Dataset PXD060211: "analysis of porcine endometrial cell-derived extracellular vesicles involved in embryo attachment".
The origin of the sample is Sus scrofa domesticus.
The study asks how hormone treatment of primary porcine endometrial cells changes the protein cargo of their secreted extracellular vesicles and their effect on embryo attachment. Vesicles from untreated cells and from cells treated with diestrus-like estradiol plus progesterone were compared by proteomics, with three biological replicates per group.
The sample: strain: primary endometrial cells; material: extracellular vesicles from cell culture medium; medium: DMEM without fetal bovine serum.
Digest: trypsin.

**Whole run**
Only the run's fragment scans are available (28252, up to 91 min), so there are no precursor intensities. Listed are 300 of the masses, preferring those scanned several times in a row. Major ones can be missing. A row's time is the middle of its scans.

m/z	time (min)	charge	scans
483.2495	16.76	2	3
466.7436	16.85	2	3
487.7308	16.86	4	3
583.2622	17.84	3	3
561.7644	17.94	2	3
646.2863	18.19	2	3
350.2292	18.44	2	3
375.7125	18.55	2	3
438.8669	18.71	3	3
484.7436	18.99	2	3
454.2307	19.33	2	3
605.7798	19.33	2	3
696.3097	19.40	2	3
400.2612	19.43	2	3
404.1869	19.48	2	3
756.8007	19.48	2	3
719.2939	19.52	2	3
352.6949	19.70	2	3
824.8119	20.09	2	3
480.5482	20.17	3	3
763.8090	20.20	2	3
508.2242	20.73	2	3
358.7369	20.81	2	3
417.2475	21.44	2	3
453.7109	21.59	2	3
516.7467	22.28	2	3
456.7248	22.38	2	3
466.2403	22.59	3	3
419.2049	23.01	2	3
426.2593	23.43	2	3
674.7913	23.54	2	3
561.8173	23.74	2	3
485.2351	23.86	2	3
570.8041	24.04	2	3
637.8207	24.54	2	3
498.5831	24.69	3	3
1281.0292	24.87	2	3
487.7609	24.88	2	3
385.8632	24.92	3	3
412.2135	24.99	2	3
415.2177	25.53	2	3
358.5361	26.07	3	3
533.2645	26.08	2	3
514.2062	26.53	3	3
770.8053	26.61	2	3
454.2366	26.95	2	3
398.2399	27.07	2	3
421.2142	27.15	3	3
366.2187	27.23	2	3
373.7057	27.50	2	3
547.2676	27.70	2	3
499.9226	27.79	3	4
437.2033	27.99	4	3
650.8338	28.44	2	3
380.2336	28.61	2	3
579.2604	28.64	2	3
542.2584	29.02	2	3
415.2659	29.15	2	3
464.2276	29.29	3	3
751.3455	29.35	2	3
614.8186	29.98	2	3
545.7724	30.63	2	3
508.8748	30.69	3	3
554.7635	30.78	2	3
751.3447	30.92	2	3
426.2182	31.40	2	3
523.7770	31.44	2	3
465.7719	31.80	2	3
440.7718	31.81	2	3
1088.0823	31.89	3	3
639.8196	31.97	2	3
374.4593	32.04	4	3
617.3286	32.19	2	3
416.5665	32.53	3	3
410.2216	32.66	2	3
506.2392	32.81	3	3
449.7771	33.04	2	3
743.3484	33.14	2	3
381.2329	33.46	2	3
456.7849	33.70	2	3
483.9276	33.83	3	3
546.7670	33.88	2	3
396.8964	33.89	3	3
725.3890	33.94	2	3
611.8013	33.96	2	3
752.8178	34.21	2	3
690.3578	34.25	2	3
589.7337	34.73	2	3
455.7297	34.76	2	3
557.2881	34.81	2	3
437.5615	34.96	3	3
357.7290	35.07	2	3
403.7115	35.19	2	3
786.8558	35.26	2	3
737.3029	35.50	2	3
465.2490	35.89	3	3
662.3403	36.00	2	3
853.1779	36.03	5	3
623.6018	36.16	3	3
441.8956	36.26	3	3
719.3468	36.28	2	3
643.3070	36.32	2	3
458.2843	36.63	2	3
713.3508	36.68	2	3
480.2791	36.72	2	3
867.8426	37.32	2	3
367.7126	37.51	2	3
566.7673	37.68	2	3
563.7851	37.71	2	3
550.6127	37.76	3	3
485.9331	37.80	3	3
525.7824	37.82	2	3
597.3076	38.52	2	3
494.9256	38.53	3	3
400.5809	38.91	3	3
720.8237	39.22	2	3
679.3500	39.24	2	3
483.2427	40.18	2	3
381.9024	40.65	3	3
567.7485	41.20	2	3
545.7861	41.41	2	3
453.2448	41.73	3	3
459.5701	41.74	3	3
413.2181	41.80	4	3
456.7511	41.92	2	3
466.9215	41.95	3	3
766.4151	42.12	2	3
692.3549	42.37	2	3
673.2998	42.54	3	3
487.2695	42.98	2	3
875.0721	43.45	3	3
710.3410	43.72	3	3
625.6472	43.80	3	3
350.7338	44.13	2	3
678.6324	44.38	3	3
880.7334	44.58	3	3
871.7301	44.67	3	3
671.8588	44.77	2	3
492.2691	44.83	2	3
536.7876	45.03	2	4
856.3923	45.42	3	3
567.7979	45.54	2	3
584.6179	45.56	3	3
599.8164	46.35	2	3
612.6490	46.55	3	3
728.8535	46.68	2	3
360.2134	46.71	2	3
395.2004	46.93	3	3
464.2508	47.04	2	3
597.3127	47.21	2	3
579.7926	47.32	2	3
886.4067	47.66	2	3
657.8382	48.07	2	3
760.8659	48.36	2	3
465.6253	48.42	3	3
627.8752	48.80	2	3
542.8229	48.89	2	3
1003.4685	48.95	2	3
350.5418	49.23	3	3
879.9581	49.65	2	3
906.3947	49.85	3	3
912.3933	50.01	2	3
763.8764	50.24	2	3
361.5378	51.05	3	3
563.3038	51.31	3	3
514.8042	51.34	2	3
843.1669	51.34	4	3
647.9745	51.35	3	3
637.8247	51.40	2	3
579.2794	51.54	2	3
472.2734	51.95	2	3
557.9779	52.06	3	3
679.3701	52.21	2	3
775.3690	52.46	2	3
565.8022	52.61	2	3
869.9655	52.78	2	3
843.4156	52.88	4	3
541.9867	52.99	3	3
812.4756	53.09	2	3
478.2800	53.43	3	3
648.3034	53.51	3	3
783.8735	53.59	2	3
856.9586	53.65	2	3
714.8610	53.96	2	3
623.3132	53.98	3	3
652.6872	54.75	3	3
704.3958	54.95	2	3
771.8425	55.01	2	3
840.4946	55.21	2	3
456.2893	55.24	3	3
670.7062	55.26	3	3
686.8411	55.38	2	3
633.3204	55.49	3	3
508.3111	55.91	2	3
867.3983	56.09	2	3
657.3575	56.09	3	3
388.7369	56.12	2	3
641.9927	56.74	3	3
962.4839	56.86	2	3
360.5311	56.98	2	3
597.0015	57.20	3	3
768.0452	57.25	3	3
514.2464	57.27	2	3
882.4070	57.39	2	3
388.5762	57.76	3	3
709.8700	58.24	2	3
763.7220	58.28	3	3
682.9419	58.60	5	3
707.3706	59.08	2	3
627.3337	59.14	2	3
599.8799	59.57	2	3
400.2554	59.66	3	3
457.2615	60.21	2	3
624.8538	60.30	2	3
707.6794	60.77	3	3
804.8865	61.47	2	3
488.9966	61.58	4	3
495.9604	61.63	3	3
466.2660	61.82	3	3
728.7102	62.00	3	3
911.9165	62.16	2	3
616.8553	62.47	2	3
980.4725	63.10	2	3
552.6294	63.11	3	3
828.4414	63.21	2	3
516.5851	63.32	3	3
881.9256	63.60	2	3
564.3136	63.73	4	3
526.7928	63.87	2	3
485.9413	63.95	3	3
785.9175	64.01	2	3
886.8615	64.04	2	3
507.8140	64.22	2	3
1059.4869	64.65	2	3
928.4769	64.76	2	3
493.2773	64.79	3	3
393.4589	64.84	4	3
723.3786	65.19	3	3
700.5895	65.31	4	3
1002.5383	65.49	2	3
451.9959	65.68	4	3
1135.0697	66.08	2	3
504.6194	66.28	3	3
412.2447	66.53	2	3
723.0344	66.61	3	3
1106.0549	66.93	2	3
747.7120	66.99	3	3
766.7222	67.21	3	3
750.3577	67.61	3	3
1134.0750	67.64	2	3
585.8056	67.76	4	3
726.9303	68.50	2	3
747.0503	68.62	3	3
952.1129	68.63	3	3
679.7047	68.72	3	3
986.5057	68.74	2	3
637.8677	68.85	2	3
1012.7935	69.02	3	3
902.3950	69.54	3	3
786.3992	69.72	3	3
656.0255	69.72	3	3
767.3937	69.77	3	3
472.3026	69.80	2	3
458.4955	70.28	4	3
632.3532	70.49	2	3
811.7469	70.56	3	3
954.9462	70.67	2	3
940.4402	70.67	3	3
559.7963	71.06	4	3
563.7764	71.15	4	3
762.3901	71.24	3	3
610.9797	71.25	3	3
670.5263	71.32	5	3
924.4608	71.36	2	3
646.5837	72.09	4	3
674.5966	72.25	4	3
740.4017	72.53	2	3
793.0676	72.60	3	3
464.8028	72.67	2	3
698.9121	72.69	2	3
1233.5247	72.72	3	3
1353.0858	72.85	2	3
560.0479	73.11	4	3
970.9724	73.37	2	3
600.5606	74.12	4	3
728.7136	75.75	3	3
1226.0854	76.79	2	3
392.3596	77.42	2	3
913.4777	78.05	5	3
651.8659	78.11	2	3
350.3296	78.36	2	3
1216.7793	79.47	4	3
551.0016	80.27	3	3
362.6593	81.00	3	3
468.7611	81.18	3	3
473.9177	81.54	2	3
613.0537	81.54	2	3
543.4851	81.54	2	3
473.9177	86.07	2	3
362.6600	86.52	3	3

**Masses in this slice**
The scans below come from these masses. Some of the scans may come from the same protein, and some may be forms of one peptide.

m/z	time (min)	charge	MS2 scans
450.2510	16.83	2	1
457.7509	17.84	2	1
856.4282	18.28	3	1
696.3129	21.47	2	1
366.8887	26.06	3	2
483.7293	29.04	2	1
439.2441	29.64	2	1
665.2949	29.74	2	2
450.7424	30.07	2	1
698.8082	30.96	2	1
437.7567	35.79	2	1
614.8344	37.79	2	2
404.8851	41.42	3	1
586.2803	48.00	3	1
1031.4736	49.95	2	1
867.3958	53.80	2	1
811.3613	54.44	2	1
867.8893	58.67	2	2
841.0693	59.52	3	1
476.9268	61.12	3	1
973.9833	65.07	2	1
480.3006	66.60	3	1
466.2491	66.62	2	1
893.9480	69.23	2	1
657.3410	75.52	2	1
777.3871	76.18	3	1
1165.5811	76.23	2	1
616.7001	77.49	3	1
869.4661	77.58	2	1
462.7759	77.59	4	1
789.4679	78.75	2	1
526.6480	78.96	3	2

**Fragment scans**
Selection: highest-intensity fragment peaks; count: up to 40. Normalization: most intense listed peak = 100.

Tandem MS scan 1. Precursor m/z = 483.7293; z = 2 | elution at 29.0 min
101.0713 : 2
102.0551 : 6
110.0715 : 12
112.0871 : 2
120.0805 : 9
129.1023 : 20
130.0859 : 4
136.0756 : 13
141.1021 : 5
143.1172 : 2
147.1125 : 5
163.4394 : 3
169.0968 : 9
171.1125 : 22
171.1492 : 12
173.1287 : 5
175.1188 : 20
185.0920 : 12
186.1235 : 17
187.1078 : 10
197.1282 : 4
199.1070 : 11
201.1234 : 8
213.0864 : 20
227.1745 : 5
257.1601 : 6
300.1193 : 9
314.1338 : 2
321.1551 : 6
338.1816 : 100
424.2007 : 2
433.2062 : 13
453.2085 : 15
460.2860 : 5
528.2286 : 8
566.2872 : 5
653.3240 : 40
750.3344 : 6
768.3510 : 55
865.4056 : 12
Candidate: TPDSIDYR (prob. 99%)
Interpreted peaks:
mz,ion
112.0871,imm(R-NH3)
136.0756,imm(Y)
171.1125,a2
173.1287,int(SI-CO)
175.1188,y1
185.0920,int(PD-CO)
199.1070,b2
201.1234,int(SI)
213.0864,int(PD)
300.1193,int(PDS)
314.1338,b3
321.1551,y2-NH3
338.1816,y2
424.2007,y7-H2O++
433.2062,y7++
453.2085,y3
528.2286,int(PDSID)
566.2872,y4
653.3240,y5
750.3344,y6-H2O
768.3510,y6
865.4056,y7

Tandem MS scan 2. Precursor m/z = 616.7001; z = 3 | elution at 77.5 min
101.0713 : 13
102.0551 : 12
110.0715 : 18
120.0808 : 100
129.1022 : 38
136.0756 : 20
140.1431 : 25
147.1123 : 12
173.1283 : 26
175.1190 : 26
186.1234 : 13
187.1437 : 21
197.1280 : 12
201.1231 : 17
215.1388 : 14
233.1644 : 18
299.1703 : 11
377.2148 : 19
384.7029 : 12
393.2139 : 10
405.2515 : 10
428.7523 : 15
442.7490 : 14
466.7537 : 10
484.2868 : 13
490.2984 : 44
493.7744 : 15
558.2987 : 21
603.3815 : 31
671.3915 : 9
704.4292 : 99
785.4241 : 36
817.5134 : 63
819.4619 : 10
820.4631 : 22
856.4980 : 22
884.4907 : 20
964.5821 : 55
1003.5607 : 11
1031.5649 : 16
Candidate: RKGTDLNVFITILTTR (prob. 90%)
Interpreted peaks:
mz,ion
120.0808,imm(F)
175.1190,y1
186.1234,int(KG)
187.1437,int(IT-CO)
197.1280,int(IT-H2O)
215.1388,int(IT)
377.2148,y3
384.7029,b7-NH3++
393.2139,b7++
442.7490,b8++
490.2984,y4
558.2987,b5
603.3815,y5
704.4292,y6
785.4241,b7
817.5134,y7
856.4980,a8
884.4907,b8
964.5821,y8
1003.5607,a9
1031.5649,b9

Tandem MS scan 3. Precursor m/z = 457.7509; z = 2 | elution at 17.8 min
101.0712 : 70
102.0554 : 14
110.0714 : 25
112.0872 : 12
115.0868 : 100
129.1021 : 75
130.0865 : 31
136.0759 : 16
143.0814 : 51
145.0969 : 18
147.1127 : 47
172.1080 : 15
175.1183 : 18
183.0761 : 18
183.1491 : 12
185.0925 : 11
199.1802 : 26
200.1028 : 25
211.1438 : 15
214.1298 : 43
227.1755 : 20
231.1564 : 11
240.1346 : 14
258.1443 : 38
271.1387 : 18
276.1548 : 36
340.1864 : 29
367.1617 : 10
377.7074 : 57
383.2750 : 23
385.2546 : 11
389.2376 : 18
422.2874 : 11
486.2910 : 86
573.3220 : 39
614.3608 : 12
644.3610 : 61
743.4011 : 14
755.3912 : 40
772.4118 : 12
Candidate: AAQASPLEK (prob. 99%)
Interpreted peaks:
mz,ion
101.0712,imm(Q)
102.0554,imm(E)
115.0868,a2
129.1021,y1-H2O
130.0865,y1-NH3
143.0814,b2
147.1127,y1
172.1080,int(AQ-CO)
183.1491,int(PL-CO)
185.0925,int(SP)
200.1028,int(AQ)
211.1438,int(PL)
258.1443,y2-H2O
271.1387,b3
276.1548,y2
340.1864,int(PLE)
377.7074,y7-H2O++
389.2376,y3
486.2910,y4
573.3220,y5
644.3610,y6
755.3912,y7-NH3
772.4118,y7

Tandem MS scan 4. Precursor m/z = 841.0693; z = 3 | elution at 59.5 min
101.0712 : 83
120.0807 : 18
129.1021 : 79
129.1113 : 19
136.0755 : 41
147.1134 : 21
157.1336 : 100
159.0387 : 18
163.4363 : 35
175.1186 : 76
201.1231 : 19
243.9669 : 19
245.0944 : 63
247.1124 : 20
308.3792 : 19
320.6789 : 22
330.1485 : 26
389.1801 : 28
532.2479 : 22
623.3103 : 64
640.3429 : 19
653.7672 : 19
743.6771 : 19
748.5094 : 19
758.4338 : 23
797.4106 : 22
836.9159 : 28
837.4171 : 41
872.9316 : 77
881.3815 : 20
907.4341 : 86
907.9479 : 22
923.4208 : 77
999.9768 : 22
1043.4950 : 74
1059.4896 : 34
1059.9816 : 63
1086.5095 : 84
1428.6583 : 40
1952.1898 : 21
Candidate: unidentified

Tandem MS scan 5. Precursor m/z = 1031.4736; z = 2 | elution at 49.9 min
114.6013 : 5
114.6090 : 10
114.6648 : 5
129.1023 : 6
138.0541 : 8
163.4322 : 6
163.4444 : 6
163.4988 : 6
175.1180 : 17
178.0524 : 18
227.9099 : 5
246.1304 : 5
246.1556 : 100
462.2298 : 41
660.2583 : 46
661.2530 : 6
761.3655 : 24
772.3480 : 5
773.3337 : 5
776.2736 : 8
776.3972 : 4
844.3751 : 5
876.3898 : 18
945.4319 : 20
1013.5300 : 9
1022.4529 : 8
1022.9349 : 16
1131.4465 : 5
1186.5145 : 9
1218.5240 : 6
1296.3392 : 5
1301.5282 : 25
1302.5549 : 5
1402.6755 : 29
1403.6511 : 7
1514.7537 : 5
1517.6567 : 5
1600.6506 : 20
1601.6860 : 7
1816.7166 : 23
Candidate: GDRSEDLAINDDLADTDAR (prob. 99%)
Interpreted peaks:
mz,ion
175.1180,y1
246.1556,y2
462.2298,y4
660.2583,b6
761.3655,y7
773.3337,b7
844.3751,b8
876.3898,y8
945.4319,y17++
1022.4529,precursor-H2O++
1022.9349,precursor-NH3++
1186.5145,b11
1301.5282,b12
1402.6755,y13

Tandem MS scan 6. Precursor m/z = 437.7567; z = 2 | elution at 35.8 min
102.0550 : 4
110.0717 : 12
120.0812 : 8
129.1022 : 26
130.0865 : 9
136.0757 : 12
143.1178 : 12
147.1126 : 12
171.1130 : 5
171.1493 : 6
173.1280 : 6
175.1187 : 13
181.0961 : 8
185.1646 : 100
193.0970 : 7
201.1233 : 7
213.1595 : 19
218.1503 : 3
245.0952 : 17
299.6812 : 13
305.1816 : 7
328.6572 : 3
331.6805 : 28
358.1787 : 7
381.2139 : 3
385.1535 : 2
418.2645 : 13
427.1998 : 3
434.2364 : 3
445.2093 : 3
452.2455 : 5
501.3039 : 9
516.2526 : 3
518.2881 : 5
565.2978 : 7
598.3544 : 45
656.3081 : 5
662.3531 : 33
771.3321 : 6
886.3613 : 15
Candidate: LVPM(+15.99)LSAK (prob. 99%)
Interpreted peaks:
mz,ion
129.1022,y1-H2O
130.0865,y1-NH3
147.1126,y1
185.1646,a2
201.1233,y2-NH3
213.1595,b2
218.1503,y2
245.0952,int(PM(+15.99))
299.6812,y6-CH4SO++
305.1816,y3
331.6805,y6++
358.1787,int(PM(+15.99)L)
381.2139,y7++
418.2645,y4
445.2093,int(PM(+15.99)LS)
501.3039,y5-CH4SO
565.2978,y5
598.3544,y6-CH4SO
662.3531,y6

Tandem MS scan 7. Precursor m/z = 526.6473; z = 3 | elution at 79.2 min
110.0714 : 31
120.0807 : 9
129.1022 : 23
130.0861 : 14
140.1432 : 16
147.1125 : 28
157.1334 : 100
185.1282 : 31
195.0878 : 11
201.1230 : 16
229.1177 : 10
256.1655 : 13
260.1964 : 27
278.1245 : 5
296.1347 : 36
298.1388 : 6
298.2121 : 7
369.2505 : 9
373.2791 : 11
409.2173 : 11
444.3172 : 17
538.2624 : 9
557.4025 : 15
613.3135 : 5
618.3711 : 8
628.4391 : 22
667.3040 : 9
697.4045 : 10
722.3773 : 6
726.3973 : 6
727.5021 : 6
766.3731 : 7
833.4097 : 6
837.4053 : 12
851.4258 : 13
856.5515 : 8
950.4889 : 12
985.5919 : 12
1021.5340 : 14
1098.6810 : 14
Candidate: ALTGHLEEVALALLK (prob. 99%)
Interpreted peaks:
mz,ion
110.0714,imm(H)
129.1022,y1-H2O
130.0861,y1-NH3
147.1125,y1
157.1334,a2
185.1282,b2
195.0878,int(GH)
201.1230,int(EV-CO)
229.1177,int(EV)
256.1655,int(ALA)
260.1964,y2
278.1245,int(TGH-H2O)
296.1347,int(TGH)
298.2121,int(LAL)
369.2505,int(ALAL)
373.2791,y3
409.2173,int(LTGH)
444.3172,y4
557.4025,y5
618.3711,y11++
628.4391,y6
697.4045,y13++
722.3773,b7
727.5021,y7
833.4097,b8-H2O
851.4258,b8
856.5515,y8
950.4889,b9
985.5919,y9
1021.5340,b10
1098.6810,y10

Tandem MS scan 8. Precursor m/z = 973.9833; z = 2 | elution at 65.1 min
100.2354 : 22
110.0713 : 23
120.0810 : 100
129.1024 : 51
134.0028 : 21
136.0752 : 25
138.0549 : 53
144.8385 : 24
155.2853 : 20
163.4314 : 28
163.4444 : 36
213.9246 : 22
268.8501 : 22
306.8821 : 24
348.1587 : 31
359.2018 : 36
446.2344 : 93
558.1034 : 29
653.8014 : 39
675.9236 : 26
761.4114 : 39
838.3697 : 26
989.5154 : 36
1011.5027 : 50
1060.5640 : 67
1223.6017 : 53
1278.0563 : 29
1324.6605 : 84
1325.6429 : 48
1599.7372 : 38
Candidate: ISM(+15.99)FQTYAEVTTISPSR (prob. 90%)
Interpreted peaks:
mz,ion
120.0810,imm(F)
136.0752,imm(Y)
348.1587,b3
359.2018,y3
446.2344,y4
761.4114,y7
989.5154,y9
1060.5640,y10
1223.6017,y11
1324.6605,y12

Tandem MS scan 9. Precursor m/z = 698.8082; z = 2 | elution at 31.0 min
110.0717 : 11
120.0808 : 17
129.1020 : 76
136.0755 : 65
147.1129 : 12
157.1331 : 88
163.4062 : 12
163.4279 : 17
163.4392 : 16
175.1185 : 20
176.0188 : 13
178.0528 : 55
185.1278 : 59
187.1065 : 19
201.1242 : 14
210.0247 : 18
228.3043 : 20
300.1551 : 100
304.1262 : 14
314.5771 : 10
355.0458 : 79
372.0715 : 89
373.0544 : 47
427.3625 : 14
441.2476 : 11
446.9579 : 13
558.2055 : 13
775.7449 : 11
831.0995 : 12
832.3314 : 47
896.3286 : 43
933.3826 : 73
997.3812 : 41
Candidate: ALDVTGSDDEM(+15.99)AR via the M+1 peak (prob. 85%); or none of these (prob. 15%)
Interpreted peaks:
mz,ion
157.1331,a2
175.1185,y1
185.1278,b2
300.1551,b3
896.3286,y8
933.3826,y9-CH4SO
997.3812,y9

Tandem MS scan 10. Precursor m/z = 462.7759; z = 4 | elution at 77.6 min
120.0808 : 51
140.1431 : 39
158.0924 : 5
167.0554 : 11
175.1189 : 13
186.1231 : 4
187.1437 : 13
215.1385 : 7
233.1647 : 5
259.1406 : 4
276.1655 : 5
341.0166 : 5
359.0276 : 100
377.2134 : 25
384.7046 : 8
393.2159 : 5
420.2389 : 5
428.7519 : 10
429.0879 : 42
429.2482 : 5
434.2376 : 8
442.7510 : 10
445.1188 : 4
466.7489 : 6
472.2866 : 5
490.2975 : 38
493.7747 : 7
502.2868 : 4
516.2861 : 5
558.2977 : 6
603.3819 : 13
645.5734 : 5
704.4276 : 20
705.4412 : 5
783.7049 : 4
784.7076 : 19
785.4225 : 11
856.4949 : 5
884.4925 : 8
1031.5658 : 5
Same neutral mass as scan 2, in a different charge state and at about the same time. Shared peaks include scan 2's b8, b8++, b9, y1, y3, y4, y5 and y6.
Candidate: RKGTDLNVFITILTTR (prob. 90%)
Interpreted peaks:
mz,ion
120.0808,imm(F)
158.0924,y1-NH3
175.1189,y1
186.1231,int(KG)
187.1437,int(IT-CO)
215.1385,int(IT)
259.1406,y2-NH3
276.1655,y2
377.2134,y3
384.7046,b7-NH3++
393.2159,b7++
434.2376,b8-NH3++
442.7510,b8++
472.2866,y4-H2O
490.2975,y4
516.2861,b9++
558.2977,b5
603.3819,y5
704.4276,y6
785.4225,b7
856.4949,a8
884.4925,b8
1031.5658,b9

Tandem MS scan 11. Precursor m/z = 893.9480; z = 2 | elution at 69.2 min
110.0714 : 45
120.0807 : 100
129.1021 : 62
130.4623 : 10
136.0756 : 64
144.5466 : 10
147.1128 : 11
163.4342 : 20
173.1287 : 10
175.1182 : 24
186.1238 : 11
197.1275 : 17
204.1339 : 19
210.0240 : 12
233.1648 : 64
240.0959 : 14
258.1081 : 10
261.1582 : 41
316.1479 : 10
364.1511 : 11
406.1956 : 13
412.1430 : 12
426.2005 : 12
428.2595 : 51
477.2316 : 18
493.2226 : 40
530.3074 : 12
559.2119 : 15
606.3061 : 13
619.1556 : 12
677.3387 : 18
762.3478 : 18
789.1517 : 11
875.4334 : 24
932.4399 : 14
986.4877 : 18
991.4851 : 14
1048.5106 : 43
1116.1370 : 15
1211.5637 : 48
Candidate: IFTDVYGSNIALSSN(+0.98)GK (prob. 98%)
Interpreted peaks:
mz,ion
120.0807,imm(F)
129.1021,y1-H2O
136.0756,imm(Y)
147.1128,y1
186.1238,y2-H2O
204.1339,y2
233.1648,a2
261.1582,b2
316.1479,int(TDV)
364.1511,int(FTD)
406.1956,y4
477.2316,b4
493.2226,y5
606.3061,y6
677.3387,y7
991.4851,y10
1048.5106,y11
1211.5637,y12

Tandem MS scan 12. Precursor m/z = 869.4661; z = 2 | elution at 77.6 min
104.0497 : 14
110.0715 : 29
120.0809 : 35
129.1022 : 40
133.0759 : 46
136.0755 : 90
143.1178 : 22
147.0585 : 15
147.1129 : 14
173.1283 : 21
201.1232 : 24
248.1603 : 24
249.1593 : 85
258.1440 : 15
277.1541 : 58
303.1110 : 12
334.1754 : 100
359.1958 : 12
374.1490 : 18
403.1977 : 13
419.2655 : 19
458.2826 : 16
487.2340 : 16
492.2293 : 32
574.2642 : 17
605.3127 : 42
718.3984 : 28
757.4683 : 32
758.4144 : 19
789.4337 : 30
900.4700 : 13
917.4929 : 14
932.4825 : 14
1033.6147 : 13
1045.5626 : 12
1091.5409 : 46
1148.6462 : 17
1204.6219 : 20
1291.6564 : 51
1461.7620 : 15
Candidate: LYGISLC[+71.0371]QAILDETK (prob. 90%)
Interpreted peaks:
mz,ion
129.1022,y1-H2O
136.0755,imm(Y)
147.1129,y1
173.1283,int(IS-CO)
201.1232,int(IS)
248.1603,y2
249.1593,a2
258.1440,int(GIS)
277.1541,b2
303.1110,int(C[+71.0371]Q)
334.1754,b3
359.1958,y3-H2O
374.1490,int(C[+71.0371]QA)
487.2340,int(LC[+71.0371]QA)
492.2293,y4
605.3127,y5
718.3984,y6
789.4337,y7
900.4700,y8-NH3
917.4929,y8
1091.5409,y9
1204.6219,y10
1291.6564,y11
1461.7620,y13

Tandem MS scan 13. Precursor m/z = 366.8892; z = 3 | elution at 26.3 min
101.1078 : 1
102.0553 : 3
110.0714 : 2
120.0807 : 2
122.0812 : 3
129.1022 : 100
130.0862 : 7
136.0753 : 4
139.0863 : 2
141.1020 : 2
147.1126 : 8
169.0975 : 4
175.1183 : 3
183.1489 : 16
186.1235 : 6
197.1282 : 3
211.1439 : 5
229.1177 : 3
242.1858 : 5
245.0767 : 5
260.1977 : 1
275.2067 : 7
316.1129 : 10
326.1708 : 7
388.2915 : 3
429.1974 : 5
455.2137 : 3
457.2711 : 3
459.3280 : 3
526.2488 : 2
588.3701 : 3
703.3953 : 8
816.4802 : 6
Candidate: GKPLDEALKK (prob. 99%)
Interpreted peaks:
mz,ion
101.1078,imm(K)
102.0553,imm(E)
129.1022,y1-H2O
130.0862,y1-NH3
147.1126,y1
169.0975,b2-NH3
186.1235,b2
275.2067,y2
316.1129,int(DEA)
326.1708,int(PLD)
388.2915,y3
429.1974,int(LDEA)
455.2137,int(PLDE)
457.2711,y8++
459.3280,y4
526.2488,int(PLDEA)
588.3701,y5
703.3953,y6
816.4802,y7

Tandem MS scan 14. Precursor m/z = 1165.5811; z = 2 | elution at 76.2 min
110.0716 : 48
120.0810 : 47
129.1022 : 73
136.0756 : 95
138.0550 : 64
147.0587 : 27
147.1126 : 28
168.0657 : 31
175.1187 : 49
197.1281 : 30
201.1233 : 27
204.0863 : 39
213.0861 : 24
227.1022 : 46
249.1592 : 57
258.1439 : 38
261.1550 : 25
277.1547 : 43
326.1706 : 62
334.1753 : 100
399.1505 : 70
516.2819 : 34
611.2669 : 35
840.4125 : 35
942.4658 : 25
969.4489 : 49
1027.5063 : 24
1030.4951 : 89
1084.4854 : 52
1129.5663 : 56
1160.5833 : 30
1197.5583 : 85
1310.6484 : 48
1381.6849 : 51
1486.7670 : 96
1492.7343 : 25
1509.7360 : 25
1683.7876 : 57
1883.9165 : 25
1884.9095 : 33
Relative to scan 12, the neutral mass is about 592.23 Da heavier. The peaks in common include that scan's b2, b3 and y1. Moved by the same mass: that scan's y5 to 1197.5583 (y10 here), y6 to 1310.6484 (y11 here), y7 to 1381.6849 (y12 here), y8 to 1509.7360 (y13 here), y9 to 1683.7876 (y14 here).
Candidate: LYGISLC[+71.0371]QAILDETKGDYEK (prob. 90%)
Interpreted peaks:
mz,ion
129.1022,y1-H2O
136.0756,imm(Y)
147.1126,y1
201.1233,int(IS)
249.1592,a2
258.1439,y2-H2O
277.1547,b2
334.1753,b3
516.2819,b5-H2O
611.2669,y5
840.4125,y7
942.4658,y16++
969.4489,y8
1027.5063,y18++
1084.4854,y9
1197.5583,y10
1310.6484,y11
1381.6849,y12
1492.7343,y13-NH3
1509.7360,y13
1683.7876,y14
1883.9165,y16
1884.9095,y16 13C

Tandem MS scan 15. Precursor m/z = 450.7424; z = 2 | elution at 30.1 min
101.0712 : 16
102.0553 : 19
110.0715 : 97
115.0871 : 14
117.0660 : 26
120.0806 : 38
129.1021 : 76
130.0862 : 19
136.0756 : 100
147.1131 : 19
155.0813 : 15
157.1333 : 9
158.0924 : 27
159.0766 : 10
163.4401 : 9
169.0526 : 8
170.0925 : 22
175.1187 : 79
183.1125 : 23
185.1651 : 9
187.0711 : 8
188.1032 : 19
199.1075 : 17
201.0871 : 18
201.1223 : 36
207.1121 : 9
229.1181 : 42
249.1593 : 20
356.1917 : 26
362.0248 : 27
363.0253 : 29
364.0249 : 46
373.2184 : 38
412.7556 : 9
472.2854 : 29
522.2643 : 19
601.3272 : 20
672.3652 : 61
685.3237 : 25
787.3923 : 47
Candidate: LDAEVPTR (prob. 99%)
Interpreted peaks:
mz,ion
102.0553,imm(E)
158.0924,y1-NH3
175.1187,y1
201.1223,a2
229.1181,b2
356.1917,y3-NH3
373.2184,y3
472.2854,y4
601.3272,y5
672.3652,y6
787.3923,y7

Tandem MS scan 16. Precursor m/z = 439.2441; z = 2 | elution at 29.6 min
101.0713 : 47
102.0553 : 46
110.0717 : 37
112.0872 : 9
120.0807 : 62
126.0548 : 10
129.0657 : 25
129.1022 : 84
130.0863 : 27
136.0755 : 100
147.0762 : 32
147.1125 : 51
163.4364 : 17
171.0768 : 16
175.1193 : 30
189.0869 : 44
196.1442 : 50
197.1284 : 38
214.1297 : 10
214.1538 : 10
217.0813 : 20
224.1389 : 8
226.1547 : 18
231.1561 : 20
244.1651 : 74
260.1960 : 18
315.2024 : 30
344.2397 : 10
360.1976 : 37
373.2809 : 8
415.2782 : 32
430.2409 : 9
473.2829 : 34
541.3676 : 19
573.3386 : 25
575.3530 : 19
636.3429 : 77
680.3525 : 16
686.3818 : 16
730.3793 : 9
Candidate: SSQFLAPK (prob. 85%); or none of these (prob. 15%)
Interpreted peaks:
mz,ion
101.0713,imm(Q)
120.0807,imm(F)
129.1022,y1-H2O
130.0863,y1-NH3
147.0762,a2
147.1125,y1
226.1547,y2-H2O
244.1651,y2
315.2024,y3
430.2409,precursor-H2O++
575.3530,y5
686.3818,y6-NH3

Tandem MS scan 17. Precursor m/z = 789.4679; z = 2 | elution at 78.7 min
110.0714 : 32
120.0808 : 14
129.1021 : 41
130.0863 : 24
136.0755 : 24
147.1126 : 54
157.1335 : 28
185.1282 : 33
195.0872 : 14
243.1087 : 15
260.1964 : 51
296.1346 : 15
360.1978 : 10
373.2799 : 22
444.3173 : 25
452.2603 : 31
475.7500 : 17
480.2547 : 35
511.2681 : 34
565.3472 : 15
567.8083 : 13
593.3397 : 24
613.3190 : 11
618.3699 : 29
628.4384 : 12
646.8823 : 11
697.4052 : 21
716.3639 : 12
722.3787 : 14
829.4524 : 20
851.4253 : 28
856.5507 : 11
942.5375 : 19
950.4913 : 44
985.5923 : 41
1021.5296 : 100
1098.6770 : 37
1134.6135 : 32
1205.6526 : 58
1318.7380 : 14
Same neutral mass as scan 7, in a different charge state and at about the same time. Shared peaks include scan 7's y3, y4, y6, y8, y9, y10, y11++ and y13++.
Candidate: ALTGHLEEVALALLK (prob. 99%)
Interpreted peaks:
mz,ion
110.0714,imm(H)
129.1021,y1-H2O
130.0863,y1-NH3
147.1126,y1
157.1335,a2
185.1282,b2
195.0872,int(GH)
260.1964,y2
296.1346,int(TGH)
373.2799,y3
444.3173,y4
452.2603,a5
475.7500,b9++
480.2547,b5
511.2681,b10++
565.3472,a6
567.8083,b11++
593.3397,b6
618.3699,y11++
628.4384,y6
646.8823,y12++
697.4052,y13++
722.3787,b7
851.4253,b8
856.5507,y8
950.4913,b9
985.5923,y9
1021.5296,b10
1098.6770,y10
1134.6135,b11
1205.6526,b12
1318.7380,b13
Likely also present: NQILNLTTDNANILLQIDNAR, charge 3, m/z 789.76; its peaks: b2 243.1087, y3 360.1978, y6 716.3639, y7 829.4524, y8 942.5375

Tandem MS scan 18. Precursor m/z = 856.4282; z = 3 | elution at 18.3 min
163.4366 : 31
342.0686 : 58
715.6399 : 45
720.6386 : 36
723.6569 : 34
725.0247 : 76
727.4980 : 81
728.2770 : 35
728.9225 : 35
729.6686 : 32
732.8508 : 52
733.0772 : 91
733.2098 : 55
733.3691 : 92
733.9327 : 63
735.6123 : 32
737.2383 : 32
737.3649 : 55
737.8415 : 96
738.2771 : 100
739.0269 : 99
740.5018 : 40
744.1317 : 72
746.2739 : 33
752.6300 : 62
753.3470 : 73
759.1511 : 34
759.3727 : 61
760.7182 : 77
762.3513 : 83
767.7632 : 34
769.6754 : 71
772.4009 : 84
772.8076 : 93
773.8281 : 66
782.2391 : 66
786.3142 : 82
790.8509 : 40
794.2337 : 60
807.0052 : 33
Candidate: unassigned

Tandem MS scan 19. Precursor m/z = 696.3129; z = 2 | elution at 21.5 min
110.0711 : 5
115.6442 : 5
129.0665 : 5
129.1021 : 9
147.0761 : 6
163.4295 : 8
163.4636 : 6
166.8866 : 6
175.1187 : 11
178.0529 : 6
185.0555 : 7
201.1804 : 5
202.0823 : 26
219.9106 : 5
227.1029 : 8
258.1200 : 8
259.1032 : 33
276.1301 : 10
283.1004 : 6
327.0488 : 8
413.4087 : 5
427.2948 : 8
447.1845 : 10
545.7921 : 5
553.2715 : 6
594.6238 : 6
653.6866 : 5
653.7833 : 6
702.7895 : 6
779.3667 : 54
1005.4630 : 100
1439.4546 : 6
Candidate: SNGQPEPENTYR (prob. 99%)
Interpreted peaks:
mz,ion
175.1187,y1
185.0555,b2-NH3
202.0823,b2
227.1029,int(PE)
259.1032,b3
553.2715,y4
779.3667,y6
1005.4630,y8

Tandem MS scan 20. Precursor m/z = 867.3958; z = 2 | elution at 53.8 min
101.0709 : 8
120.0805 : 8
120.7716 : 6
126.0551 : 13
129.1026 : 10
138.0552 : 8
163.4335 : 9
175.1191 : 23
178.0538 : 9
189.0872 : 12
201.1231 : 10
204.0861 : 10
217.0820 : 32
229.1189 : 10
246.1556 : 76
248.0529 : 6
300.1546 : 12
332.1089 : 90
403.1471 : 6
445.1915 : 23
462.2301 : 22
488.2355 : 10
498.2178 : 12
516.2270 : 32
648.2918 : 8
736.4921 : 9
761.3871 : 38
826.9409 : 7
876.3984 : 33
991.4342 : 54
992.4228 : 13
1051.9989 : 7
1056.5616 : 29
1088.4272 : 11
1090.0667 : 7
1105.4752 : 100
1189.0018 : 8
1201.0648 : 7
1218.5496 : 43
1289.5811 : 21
Against scan 5, the neutral mass is about 328.16 Da lighter. Shared peaks include that scan's y1, y2, y4 and y8. Moved by the same mass: scan 5's b6 to 332.1089 (b3 here), b8 to 516.2270 (b5 here).
Candidate: SEDLAINDDLADTDAR (prob. 99%)
Interpreted peaks:
mz,ion
175.1191,y1
189.0872,a2
201.1231,int(DL-CO)
217.0820,b2
229.1189,int(DL)
246.1556,y2
300.1546,int(DLA)
332.1089,b3
403.1471,int(ADTD)
445.1915,b4
462.2301,y4
488.2355,a5
498.2178,b5-H2O
516.2270,b5
648.2918,y6
761.3871,y7
876.3984,y8
991.4342,y9
1105.4752,y10
1218.5496,y11
1289.5811,y12

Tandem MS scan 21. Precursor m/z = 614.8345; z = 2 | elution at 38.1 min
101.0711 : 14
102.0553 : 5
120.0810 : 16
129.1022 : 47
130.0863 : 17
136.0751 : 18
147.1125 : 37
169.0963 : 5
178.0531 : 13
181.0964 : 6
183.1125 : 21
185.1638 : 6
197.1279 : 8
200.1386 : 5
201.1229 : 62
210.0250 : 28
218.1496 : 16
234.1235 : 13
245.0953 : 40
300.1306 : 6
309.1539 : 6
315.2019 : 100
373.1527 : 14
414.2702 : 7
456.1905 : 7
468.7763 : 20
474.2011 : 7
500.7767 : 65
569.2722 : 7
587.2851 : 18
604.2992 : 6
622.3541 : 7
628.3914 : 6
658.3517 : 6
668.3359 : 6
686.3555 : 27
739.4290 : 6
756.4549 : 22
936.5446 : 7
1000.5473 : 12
Candidate: EVPM(+15.99)QTLVPAK (prob. 99%)
Interpreted peaks:
mz,ion
101.0711,imm(Q)
102.0553,a1
129.1022,y1-H2O
130.0863,y1-NH3
147.1125,y1
169.0963,int(PA)
197.1279,int(VP)
200.1386,y2-H2O
201.1229,a2
218.1496,y2
245.0953,int(PM(+15.99))
315.2019,y3
373.1527,int(PM(+15.99)Q)
414.2702,y4
468.7763,y9-CH4SO++
474.2011,int(PM(+15.99)QT)
500.7767,y9++
587.2851,int(PM(+15.99)QTL)
686.3555,int(PM(+15.99)QTLV)
739.4290,y7-NH3
756.4549,y7
936.5446,y9-CH4SO
1000.5473,y9

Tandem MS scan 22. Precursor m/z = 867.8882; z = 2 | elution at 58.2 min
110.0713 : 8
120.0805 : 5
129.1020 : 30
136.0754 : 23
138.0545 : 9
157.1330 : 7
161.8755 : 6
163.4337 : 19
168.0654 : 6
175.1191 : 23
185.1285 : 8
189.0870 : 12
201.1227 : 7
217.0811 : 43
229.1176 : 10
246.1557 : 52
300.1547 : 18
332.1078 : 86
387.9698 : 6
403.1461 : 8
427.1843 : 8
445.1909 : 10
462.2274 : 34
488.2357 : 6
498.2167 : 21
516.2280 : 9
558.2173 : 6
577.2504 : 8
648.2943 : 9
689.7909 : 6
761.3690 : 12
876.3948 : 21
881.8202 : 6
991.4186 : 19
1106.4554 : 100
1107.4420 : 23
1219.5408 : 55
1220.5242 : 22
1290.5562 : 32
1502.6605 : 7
Against scan 20, the neutral mass is about 0.98 Da heavier. Shared peaks include that scan's b5, y1, y2, y4, y6, y7, y8 and y9. Shifted by that mass: that scan's y10 to 1106.4554, y11 to 1219.5408, y12 to 1290.5562.
Candidate: SEDLAIN(+0.98)DDLADTDAR (prob. 99%)
Interpreted peaks:
mz,ion
157.1330,int(LA-CO)
175.1191,y1
185.1285,int(LA)
189.0870,a2
201.1227,int(DL-CO)
217.0811,b2
229.1176,int(DL)
246.1557,y2
300.1547,int(DLA)
332.1078,b3
403.1461,int(ADTD)
427.1843,b4-H2O
445.1909,b4
462.2274,y4
488.2357,a5
498.2167,b5-H2O
516.2280,b5
577.2504,y5
648.2943,y6
761.3690,y7
876.3948,y8
991.4186,y9
1106.4554,y10
1219.5408,y11
1290.5562,y12

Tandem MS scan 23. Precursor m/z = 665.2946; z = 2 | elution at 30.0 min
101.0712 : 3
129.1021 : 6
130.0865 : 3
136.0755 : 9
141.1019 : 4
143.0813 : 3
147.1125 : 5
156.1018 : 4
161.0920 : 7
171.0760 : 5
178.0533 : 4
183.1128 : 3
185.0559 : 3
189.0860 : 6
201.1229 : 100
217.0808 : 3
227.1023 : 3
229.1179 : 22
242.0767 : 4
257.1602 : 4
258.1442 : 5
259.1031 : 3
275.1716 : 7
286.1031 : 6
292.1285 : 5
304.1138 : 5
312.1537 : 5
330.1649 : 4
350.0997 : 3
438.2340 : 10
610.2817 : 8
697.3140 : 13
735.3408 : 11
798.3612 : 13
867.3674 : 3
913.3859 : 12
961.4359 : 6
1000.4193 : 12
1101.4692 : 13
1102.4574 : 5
Candidate: DITSDTSGDYQK (prob. 99%)
Interpreted peaks:
mz,ion
101.0712,imm(Q)
129.1021,y1-H2O
130.0865,y1-NH3
136.0755,imm(Y)
147.1125,y1
161.0920,int(TS-CO)
171.0760,int(TS-H2O)
189.0860,int(TS)
201.1229,a2
217.0808,int(DT)
229.1179,b2
257.1602,y2-H2O
258.1442,y2-NH3
275.1716,y2
286.1031,int(TSD-H2O)
292.1285,int(YQ)
304.1138,int(TSD)
312.1537,b3-H2O
330.1649,b3
438.2340,y3
610.2817,y5
697.3140,y6
798.3612,y7
913.3859,y8
1000.4193,y9
1101.4692,y10

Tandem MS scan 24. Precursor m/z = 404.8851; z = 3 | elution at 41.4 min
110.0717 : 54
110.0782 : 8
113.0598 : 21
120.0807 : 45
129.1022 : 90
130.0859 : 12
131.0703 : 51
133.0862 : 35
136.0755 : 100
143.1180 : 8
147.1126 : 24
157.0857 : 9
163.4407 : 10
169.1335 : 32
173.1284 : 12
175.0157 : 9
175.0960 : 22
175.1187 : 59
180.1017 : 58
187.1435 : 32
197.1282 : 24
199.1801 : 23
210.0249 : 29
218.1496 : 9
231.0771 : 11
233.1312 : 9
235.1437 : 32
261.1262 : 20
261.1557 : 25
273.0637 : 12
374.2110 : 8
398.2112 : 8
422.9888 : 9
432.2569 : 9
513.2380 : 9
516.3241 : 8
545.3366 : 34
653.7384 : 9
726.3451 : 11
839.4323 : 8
Candidate: LM(+15.99)LLNVDHNK (prob. 99%)
Interpreted peaks:
mz,ion
110.0717,imm(H)
129.1022,y1-H2O
130.0859,y1-NH3
147.1126,y1
197.1282,b2-CH4SO
233.1312,a2
261.1262,b2
261.1557,y2
374.2110,b3
398.2112,y3
513.2380,y4
726.3451,y6
839.4323,y7

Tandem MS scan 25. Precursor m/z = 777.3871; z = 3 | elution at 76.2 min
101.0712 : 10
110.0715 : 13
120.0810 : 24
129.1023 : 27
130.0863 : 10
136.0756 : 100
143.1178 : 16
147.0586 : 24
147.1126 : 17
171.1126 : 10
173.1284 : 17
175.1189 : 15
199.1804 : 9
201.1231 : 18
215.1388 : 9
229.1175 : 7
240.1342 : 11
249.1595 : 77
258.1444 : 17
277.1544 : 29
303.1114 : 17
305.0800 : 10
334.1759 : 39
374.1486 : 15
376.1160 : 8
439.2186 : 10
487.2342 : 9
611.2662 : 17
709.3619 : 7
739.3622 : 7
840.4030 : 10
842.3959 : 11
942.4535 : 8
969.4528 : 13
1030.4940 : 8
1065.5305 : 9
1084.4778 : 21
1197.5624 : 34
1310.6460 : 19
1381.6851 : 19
The same neutral mass as scan 14, in a different charge state and at about the same time. Shared peaks include scan 14's y5, y7, y8, y9, y10, y11, y12 and y16++.
Candidate: LYGISLC[+71.0371]QAILDETKGDYEK (prob. 90%)
Interpreted peaks:
mz,ion
101.0712,imm(Q)
129.1023,y1-H2O
130.0863,y1-NH3
136.0756,imm(Y)
143.1178,int(GI-CO)
147.1126,y1
171.1126,int(GI)
173.1284,int(IS-CO)
201.1231,int(IS)
229.1175,int(LD)
249.1595,a2
258.1444,y2-H2O
277.1544,b2
303.1114,int(C[+71.0371]Q)
334.1759,b3
374.1486,int(C[+71.0371]QA)
439.2186,y3
487.2342,int(LC[+71.0371]QA)
611.2662,y5
739.3622,y6
840.4030,y7
842.3959,y14++
942.4535,y16++
969.4528,y8
1084.4778,y9
1197.5624,y10
1310.6460,y11
1381.6851,y12

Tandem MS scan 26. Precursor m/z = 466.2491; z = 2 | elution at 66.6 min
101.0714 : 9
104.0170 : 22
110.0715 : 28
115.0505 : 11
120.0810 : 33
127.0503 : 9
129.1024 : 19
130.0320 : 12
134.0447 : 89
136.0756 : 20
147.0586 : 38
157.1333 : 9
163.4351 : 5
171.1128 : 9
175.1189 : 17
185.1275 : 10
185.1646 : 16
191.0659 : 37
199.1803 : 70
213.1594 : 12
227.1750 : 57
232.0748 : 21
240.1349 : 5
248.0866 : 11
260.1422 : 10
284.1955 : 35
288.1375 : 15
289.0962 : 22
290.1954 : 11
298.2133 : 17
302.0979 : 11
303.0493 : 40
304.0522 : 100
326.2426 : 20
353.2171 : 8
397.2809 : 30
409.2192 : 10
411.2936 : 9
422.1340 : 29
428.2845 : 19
Candidate: ILVALC[+71.0371]GGD (prob. 90%)
Interpreted peaks:
mz,ion
134.0447,y1
191.0659,y2
199.1803,a2
227.1750,b2
248.0866,y3
284.1955,int(LVA)
289.0962,int(C[+71.0371]GG)
326.2426,b3
397.2809,b4
422.1340,y4

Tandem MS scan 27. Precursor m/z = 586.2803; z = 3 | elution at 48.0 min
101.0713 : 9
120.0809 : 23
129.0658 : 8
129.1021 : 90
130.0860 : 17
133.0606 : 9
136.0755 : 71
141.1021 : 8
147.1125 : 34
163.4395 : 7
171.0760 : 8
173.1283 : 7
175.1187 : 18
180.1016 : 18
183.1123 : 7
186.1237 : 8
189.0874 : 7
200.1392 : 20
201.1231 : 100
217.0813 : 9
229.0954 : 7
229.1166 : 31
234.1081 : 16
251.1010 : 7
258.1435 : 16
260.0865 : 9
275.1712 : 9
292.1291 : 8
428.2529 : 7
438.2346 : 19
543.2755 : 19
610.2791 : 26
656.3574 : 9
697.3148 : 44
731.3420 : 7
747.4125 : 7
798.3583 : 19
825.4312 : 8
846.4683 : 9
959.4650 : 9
Against scan 23, the neutral mass is about 427.24 Da heavier. Shared peaks include that scan's b2, y1, y2, y3, y5, y6 and y7.
Candidate: DLAKDITSDTSGDYQK (prob. 99%)
Interpreted peaks:
mz,ion
101.0713,imm(Q)
129.1021,y1-H2O
130.0860,y1-NH3
136.0755,imm(Y)
147.1125,y1
171.0760,int(TS-H2O)
189.0874,int(TS)
200.1392,int(AK)
201.1231,a2
217.0813,int(DT)
229.1166,b2
258.1435,y2-NH3
260.0865,int(SGD)
275.1712,y2
292.1291,int(YQ)
428.2529,b4
438.2346,y3
543.2755,b5
610.2791,y5
656.3574,b6
697.3148,y6
798.3583,y7
959.4650,b9

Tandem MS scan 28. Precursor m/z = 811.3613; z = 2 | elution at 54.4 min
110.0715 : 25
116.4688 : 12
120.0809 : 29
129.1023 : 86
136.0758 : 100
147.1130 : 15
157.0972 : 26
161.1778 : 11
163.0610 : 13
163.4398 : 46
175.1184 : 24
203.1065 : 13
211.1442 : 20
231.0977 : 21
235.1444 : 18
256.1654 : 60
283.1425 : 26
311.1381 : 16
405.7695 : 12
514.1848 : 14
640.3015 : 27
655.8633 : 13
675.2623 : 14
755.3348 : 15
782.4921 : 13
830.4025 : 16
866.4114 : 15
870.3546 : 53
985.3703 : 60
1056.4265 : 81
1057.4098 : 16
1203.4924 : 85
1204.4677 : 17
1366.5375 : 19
Candidate: GVVYFADDDNTYSR (prob. 99%)
Interpreted peaks:
mz,ion
120.0809,imm(F)
129.1023,a2
136.0758,imm(Y)
157.0972,b2
175.1184,y1
256.1654,b3
283.1425,int(YF-CO)
311.1381,int(YF)
640.3015,y5
675.2623,y11-NH3++
755.3348,y6
870.3546,y7
985.3703,y8
1056.4265,y9
1203.4924,y10
1366.5375,y11

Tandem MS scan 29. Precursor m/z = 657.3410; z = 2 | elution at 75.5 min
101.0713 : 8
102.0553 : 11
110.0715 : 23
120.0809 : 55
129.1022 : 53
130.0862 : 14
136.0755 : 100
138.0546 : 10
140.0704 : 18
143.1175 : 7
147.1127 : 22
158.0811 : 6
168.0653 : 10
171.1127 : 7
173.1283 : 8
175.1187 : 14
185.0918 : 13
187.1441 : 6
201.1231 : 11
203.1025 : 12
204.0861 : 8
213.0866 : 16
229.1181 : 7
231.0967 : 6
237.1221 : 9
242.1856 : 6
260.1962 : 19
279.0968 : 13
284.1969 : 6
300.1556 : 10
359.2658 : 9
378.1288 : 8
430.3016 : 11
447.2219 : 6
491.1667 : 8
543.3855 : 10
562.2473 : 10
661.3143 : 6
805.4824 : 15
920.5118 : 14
Candidate: ETYDFDIAVLK (prob. 90%)
Interpreted peaks:
mz,ion
102.0553,a1
120.0809,imm(F)
129.1022,y1-H2O
130.0862,y1-NH3
136.0755,imm(Y)
143.1175,int(AV-CO)
147.1127,y1
171.1127,int(AV)
201.1231,int(DI-CO)
203.1025,a2
213.0866,b2-H2O
229.1181,int(DI)
231.0967,b2
242.1856,y2-H2O
260.1962,y2
279.0968,int(YD)
284.1969,int(IAV)
300.1556,int(DIA)
359.2658,y3
378.1288,int(DFD)
430.3016,y4
447.2219,int(FDIA)
543.3855,y5
805.4824,y7
920.5118,y8

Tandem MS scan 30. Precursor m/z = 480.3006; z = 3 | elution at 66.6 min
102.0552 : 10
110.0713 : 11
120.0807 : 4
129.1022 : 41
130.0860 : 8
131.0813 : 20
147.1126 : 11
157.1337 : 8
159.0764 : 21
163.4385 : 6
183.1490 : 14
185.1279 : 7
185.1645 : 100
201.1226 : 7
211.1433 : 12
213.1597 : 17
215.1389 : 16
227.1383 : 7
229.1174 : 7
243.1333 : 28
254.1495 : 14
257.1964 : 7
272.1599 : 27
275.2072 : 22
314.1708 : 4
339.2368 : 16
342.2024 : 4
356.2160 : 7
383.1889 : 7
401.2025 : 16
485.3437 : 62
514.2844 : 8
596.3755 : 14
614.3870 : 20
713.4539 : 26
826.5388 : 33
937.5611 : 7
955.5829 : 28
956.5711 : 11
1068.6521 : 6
Candidate: VISALELVEPIKK (prob. 99%)
Interpreted peaks:
mz,ion
102.0552,imm(E)
129.1022,y1-H2O
130.0860,y1-NH3
131.0813,int(SA-CO)
147.1126,y1
157.1337,int(AL-CO)
159.0764,int(SA)
183.1490,int(PI-CO)
185.1279,int(AL)
185.1645,a2
201.1226,int(IS)
211.1433,int(PI)
213.1597,b2
215.1389,int(LE-CO)
229.1174,int(VE)
243.1333,int(LE)
254.1495,int(ISA-H2O)
257.1964,y2-H2O
272.1599,int(ISA)
275.2072,y2
314.1708,int(ALE)
339.2368,int(PIK)
342.2024,int(ELV)
356.2160,int(LEL)
401.2025,int(SALE)
485.3437,y4
596.3755,y5-H2O
614.3870,y5
713.4539,y6
826.5388,y7
955.5829,y8

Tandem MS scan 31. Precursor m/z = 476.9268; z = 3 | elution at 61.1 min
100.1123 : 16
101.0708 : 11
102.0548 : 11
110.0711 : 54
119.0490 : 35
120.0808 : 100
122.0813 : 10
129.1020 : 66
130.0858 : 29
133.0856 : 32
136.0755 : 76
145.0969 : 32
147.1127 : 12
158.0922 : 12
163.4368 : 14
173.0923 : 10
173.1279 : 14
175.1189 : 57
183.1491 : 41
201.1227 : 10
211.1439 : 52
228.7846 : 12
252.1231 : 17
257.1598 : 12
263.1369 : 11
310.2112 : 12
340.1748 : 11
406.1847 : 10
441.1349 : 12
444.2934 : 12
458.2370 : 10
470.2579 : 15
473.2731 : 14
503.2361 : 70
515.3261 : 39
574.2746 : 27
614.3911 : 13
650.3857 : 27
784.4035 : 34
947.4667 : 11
Candidate: TAPLVYPLAPC[+71.0371]GR (prob. 90%)
Interpreted peaks:
mz,ion
136.0755,imm(Y)
145.0969,a2
158.0922,y1-NH3
173.0923,b2
175.1189,y1
252.1231,y4++
310.2112,int(PLV)
406.1847,y3
473.2731,int(PLVY)
503.2361,y4
574.2746,y5
784.4035,y7
947.4667,y8

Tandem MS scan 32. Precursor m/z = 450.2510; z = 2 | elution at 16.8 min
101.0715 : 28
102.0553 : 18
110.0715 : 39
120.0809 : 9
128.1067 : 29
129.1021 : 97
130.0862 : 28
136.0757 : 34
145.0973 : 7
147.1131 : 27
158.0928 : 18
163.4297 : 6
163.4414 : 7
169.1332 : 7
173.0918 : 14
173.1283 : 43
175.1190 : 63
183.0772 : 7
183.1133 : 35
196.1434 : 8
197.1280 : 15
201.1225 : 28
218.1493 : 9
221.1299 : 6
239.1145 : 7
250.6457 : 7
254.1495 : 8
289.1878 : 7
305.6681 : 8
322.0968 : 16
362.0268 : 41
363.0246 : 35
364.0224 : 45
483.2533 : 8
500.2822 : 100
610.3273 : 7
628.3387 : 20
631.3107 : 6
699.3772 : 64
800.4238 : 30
Candidate: VTAQPVER (prob. 99%)
Interpreted peaks:
mz,ion
101.0715,imm(Q)
102.0553,imm(E)
145.0973,int(TA-CO)
158.0928,y1-NH3
169.1332,int(PV-CO)
173.0918,int(TA)
173.1283,a2
175.1190,y1
183.1133,b2-H2O
197.1280,int(PV)
201.1225,b2
250.6457,y4++
254.1495,b3-H2O
305.6681,y5-H2O++
483.2533,y4-NH3
500.2822,y4
610.3273,y5-H2O
628.3387,y5
699.3772,y6
800.4238,y7

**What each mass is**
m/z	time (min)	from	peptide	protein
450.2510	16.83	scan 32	VTAQPVER	PKHD1L1
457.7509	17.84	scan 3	AAQASPLEK	TALDO1
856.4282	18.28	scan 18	unknown	-
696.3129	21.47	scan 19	SNGQPEPENTYR	IGHG
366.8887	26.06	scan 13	GKPLDEALKK	ANXA1
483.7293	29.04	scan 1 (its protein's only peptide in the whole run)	TPDSIDYR	CTSK (rests on one peptide)
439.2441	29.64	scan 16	SSQFLAPK	STARD10
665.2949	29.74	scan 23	DITSDTSGDYQK	ANXA1
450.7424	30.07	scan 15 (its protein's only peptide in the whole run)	LDAEVPTR	PKP1 (rests on one peptide)
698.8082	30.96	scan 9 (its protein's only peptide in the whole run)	ALDVTGSDDEM(+15.99)AR via the M+1 peak	APEH (rests on one peptide)
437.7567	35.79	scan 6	LVPM(+15.99)LSAK	TALDO1
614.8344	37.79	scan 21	EVPM(+15.99)QTLVPAK	Prosaposin (A0A8D1VTM6)
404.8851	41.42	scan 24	LM(+15.99)LLNVDHNK	PKHD1L1
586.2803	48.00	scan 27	DLAKDITSDTSGDYQK	ANXA1
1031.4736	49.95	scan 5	GDRSEDLAINDDLADTDAR	ANXA1
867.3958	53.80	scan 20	SEDLAINDDLADTDAR	ANXA1
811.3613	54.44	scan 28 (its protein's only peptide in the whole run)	GVVYFADDDNTYSR	B3GAT3 (rests on one peptide)
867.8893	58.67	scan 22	SEDLAIN(+0.98)DDLADTDAR	ANXA1
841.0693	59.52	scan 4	unknown	-
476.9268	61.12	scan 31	TAPLVYPLAPC[+71.0371]GR	IGHG
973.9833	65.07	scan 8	ISM(+15.99)FQTYAEVTTISPSR	PKHD1L1
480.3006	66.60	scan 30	VISALELVEPIKK	Prosaposin (A0A8D1VTM6)
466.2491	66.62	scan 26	ILVALC[+71.0371]GGD	ANXA1
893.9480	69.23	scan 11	IFTDVYGSNIALSSN(+0.98)GK	PKHD1L1
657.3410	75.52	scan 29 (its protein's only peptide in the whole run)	ETYDFDIAVLK	Coagulation factor X (A0A4X1TZH5) (rests on one peptide)
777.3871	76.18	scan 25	LYGISLC[+71.0371]QAILDETKGDYEK	ANXA1
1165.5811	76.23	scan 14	LYGISLC[+71.0371]QAILDETKGDYEK	ANXA1
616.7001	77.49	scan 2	RKGTDLNVFITILTTR	ANXA1
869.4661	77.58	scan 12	LYGISLC[+71.0371]QAILDETK	ANXA1
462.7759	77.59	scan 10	RKGTDLNVFITILTTR	ANXA1
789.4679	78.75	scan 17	ALTGHLEEVALALLK	ANXA1
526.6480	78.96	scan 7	ALTGHLEEVALALLK	ANXA1

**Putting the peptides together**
- Scans 2, 5, 7, 10, 12, 13, 14, 17, 20, 22, 23, 25, 26 and 27: 10 peptides of Annexin A1 (ANXA1, P19619). These scans cover residues 89-113, 163-178, 186-204, 213-228 and 318-346 of its 346 residues.
- Scans 3 and 6: 2 peptides of Transaldolase (TALDO1, Q29593). These scans cover residues 270-286 of its 337 residues.
- Scans 8, 11, 24 and 32: 4 peptides of Fibrocystin-L (PKHD1L1, A0A8D0SJH6). These scans cover residues 168-184, 263-279, 3841-3850 and 4063-4070 of its 4241 residues.
- Scans 19 and 31: 2 peptides of IgG heavy chain (IGHG, L8B173). These scans cover residues 145-157 and 403-414 of its 469 residues.
- Scans 21 and 30: 2 peptides of Prosaposin (A0A8D1VTM6). These scans cover residues 308-318 and 324-336 of its 556 residues.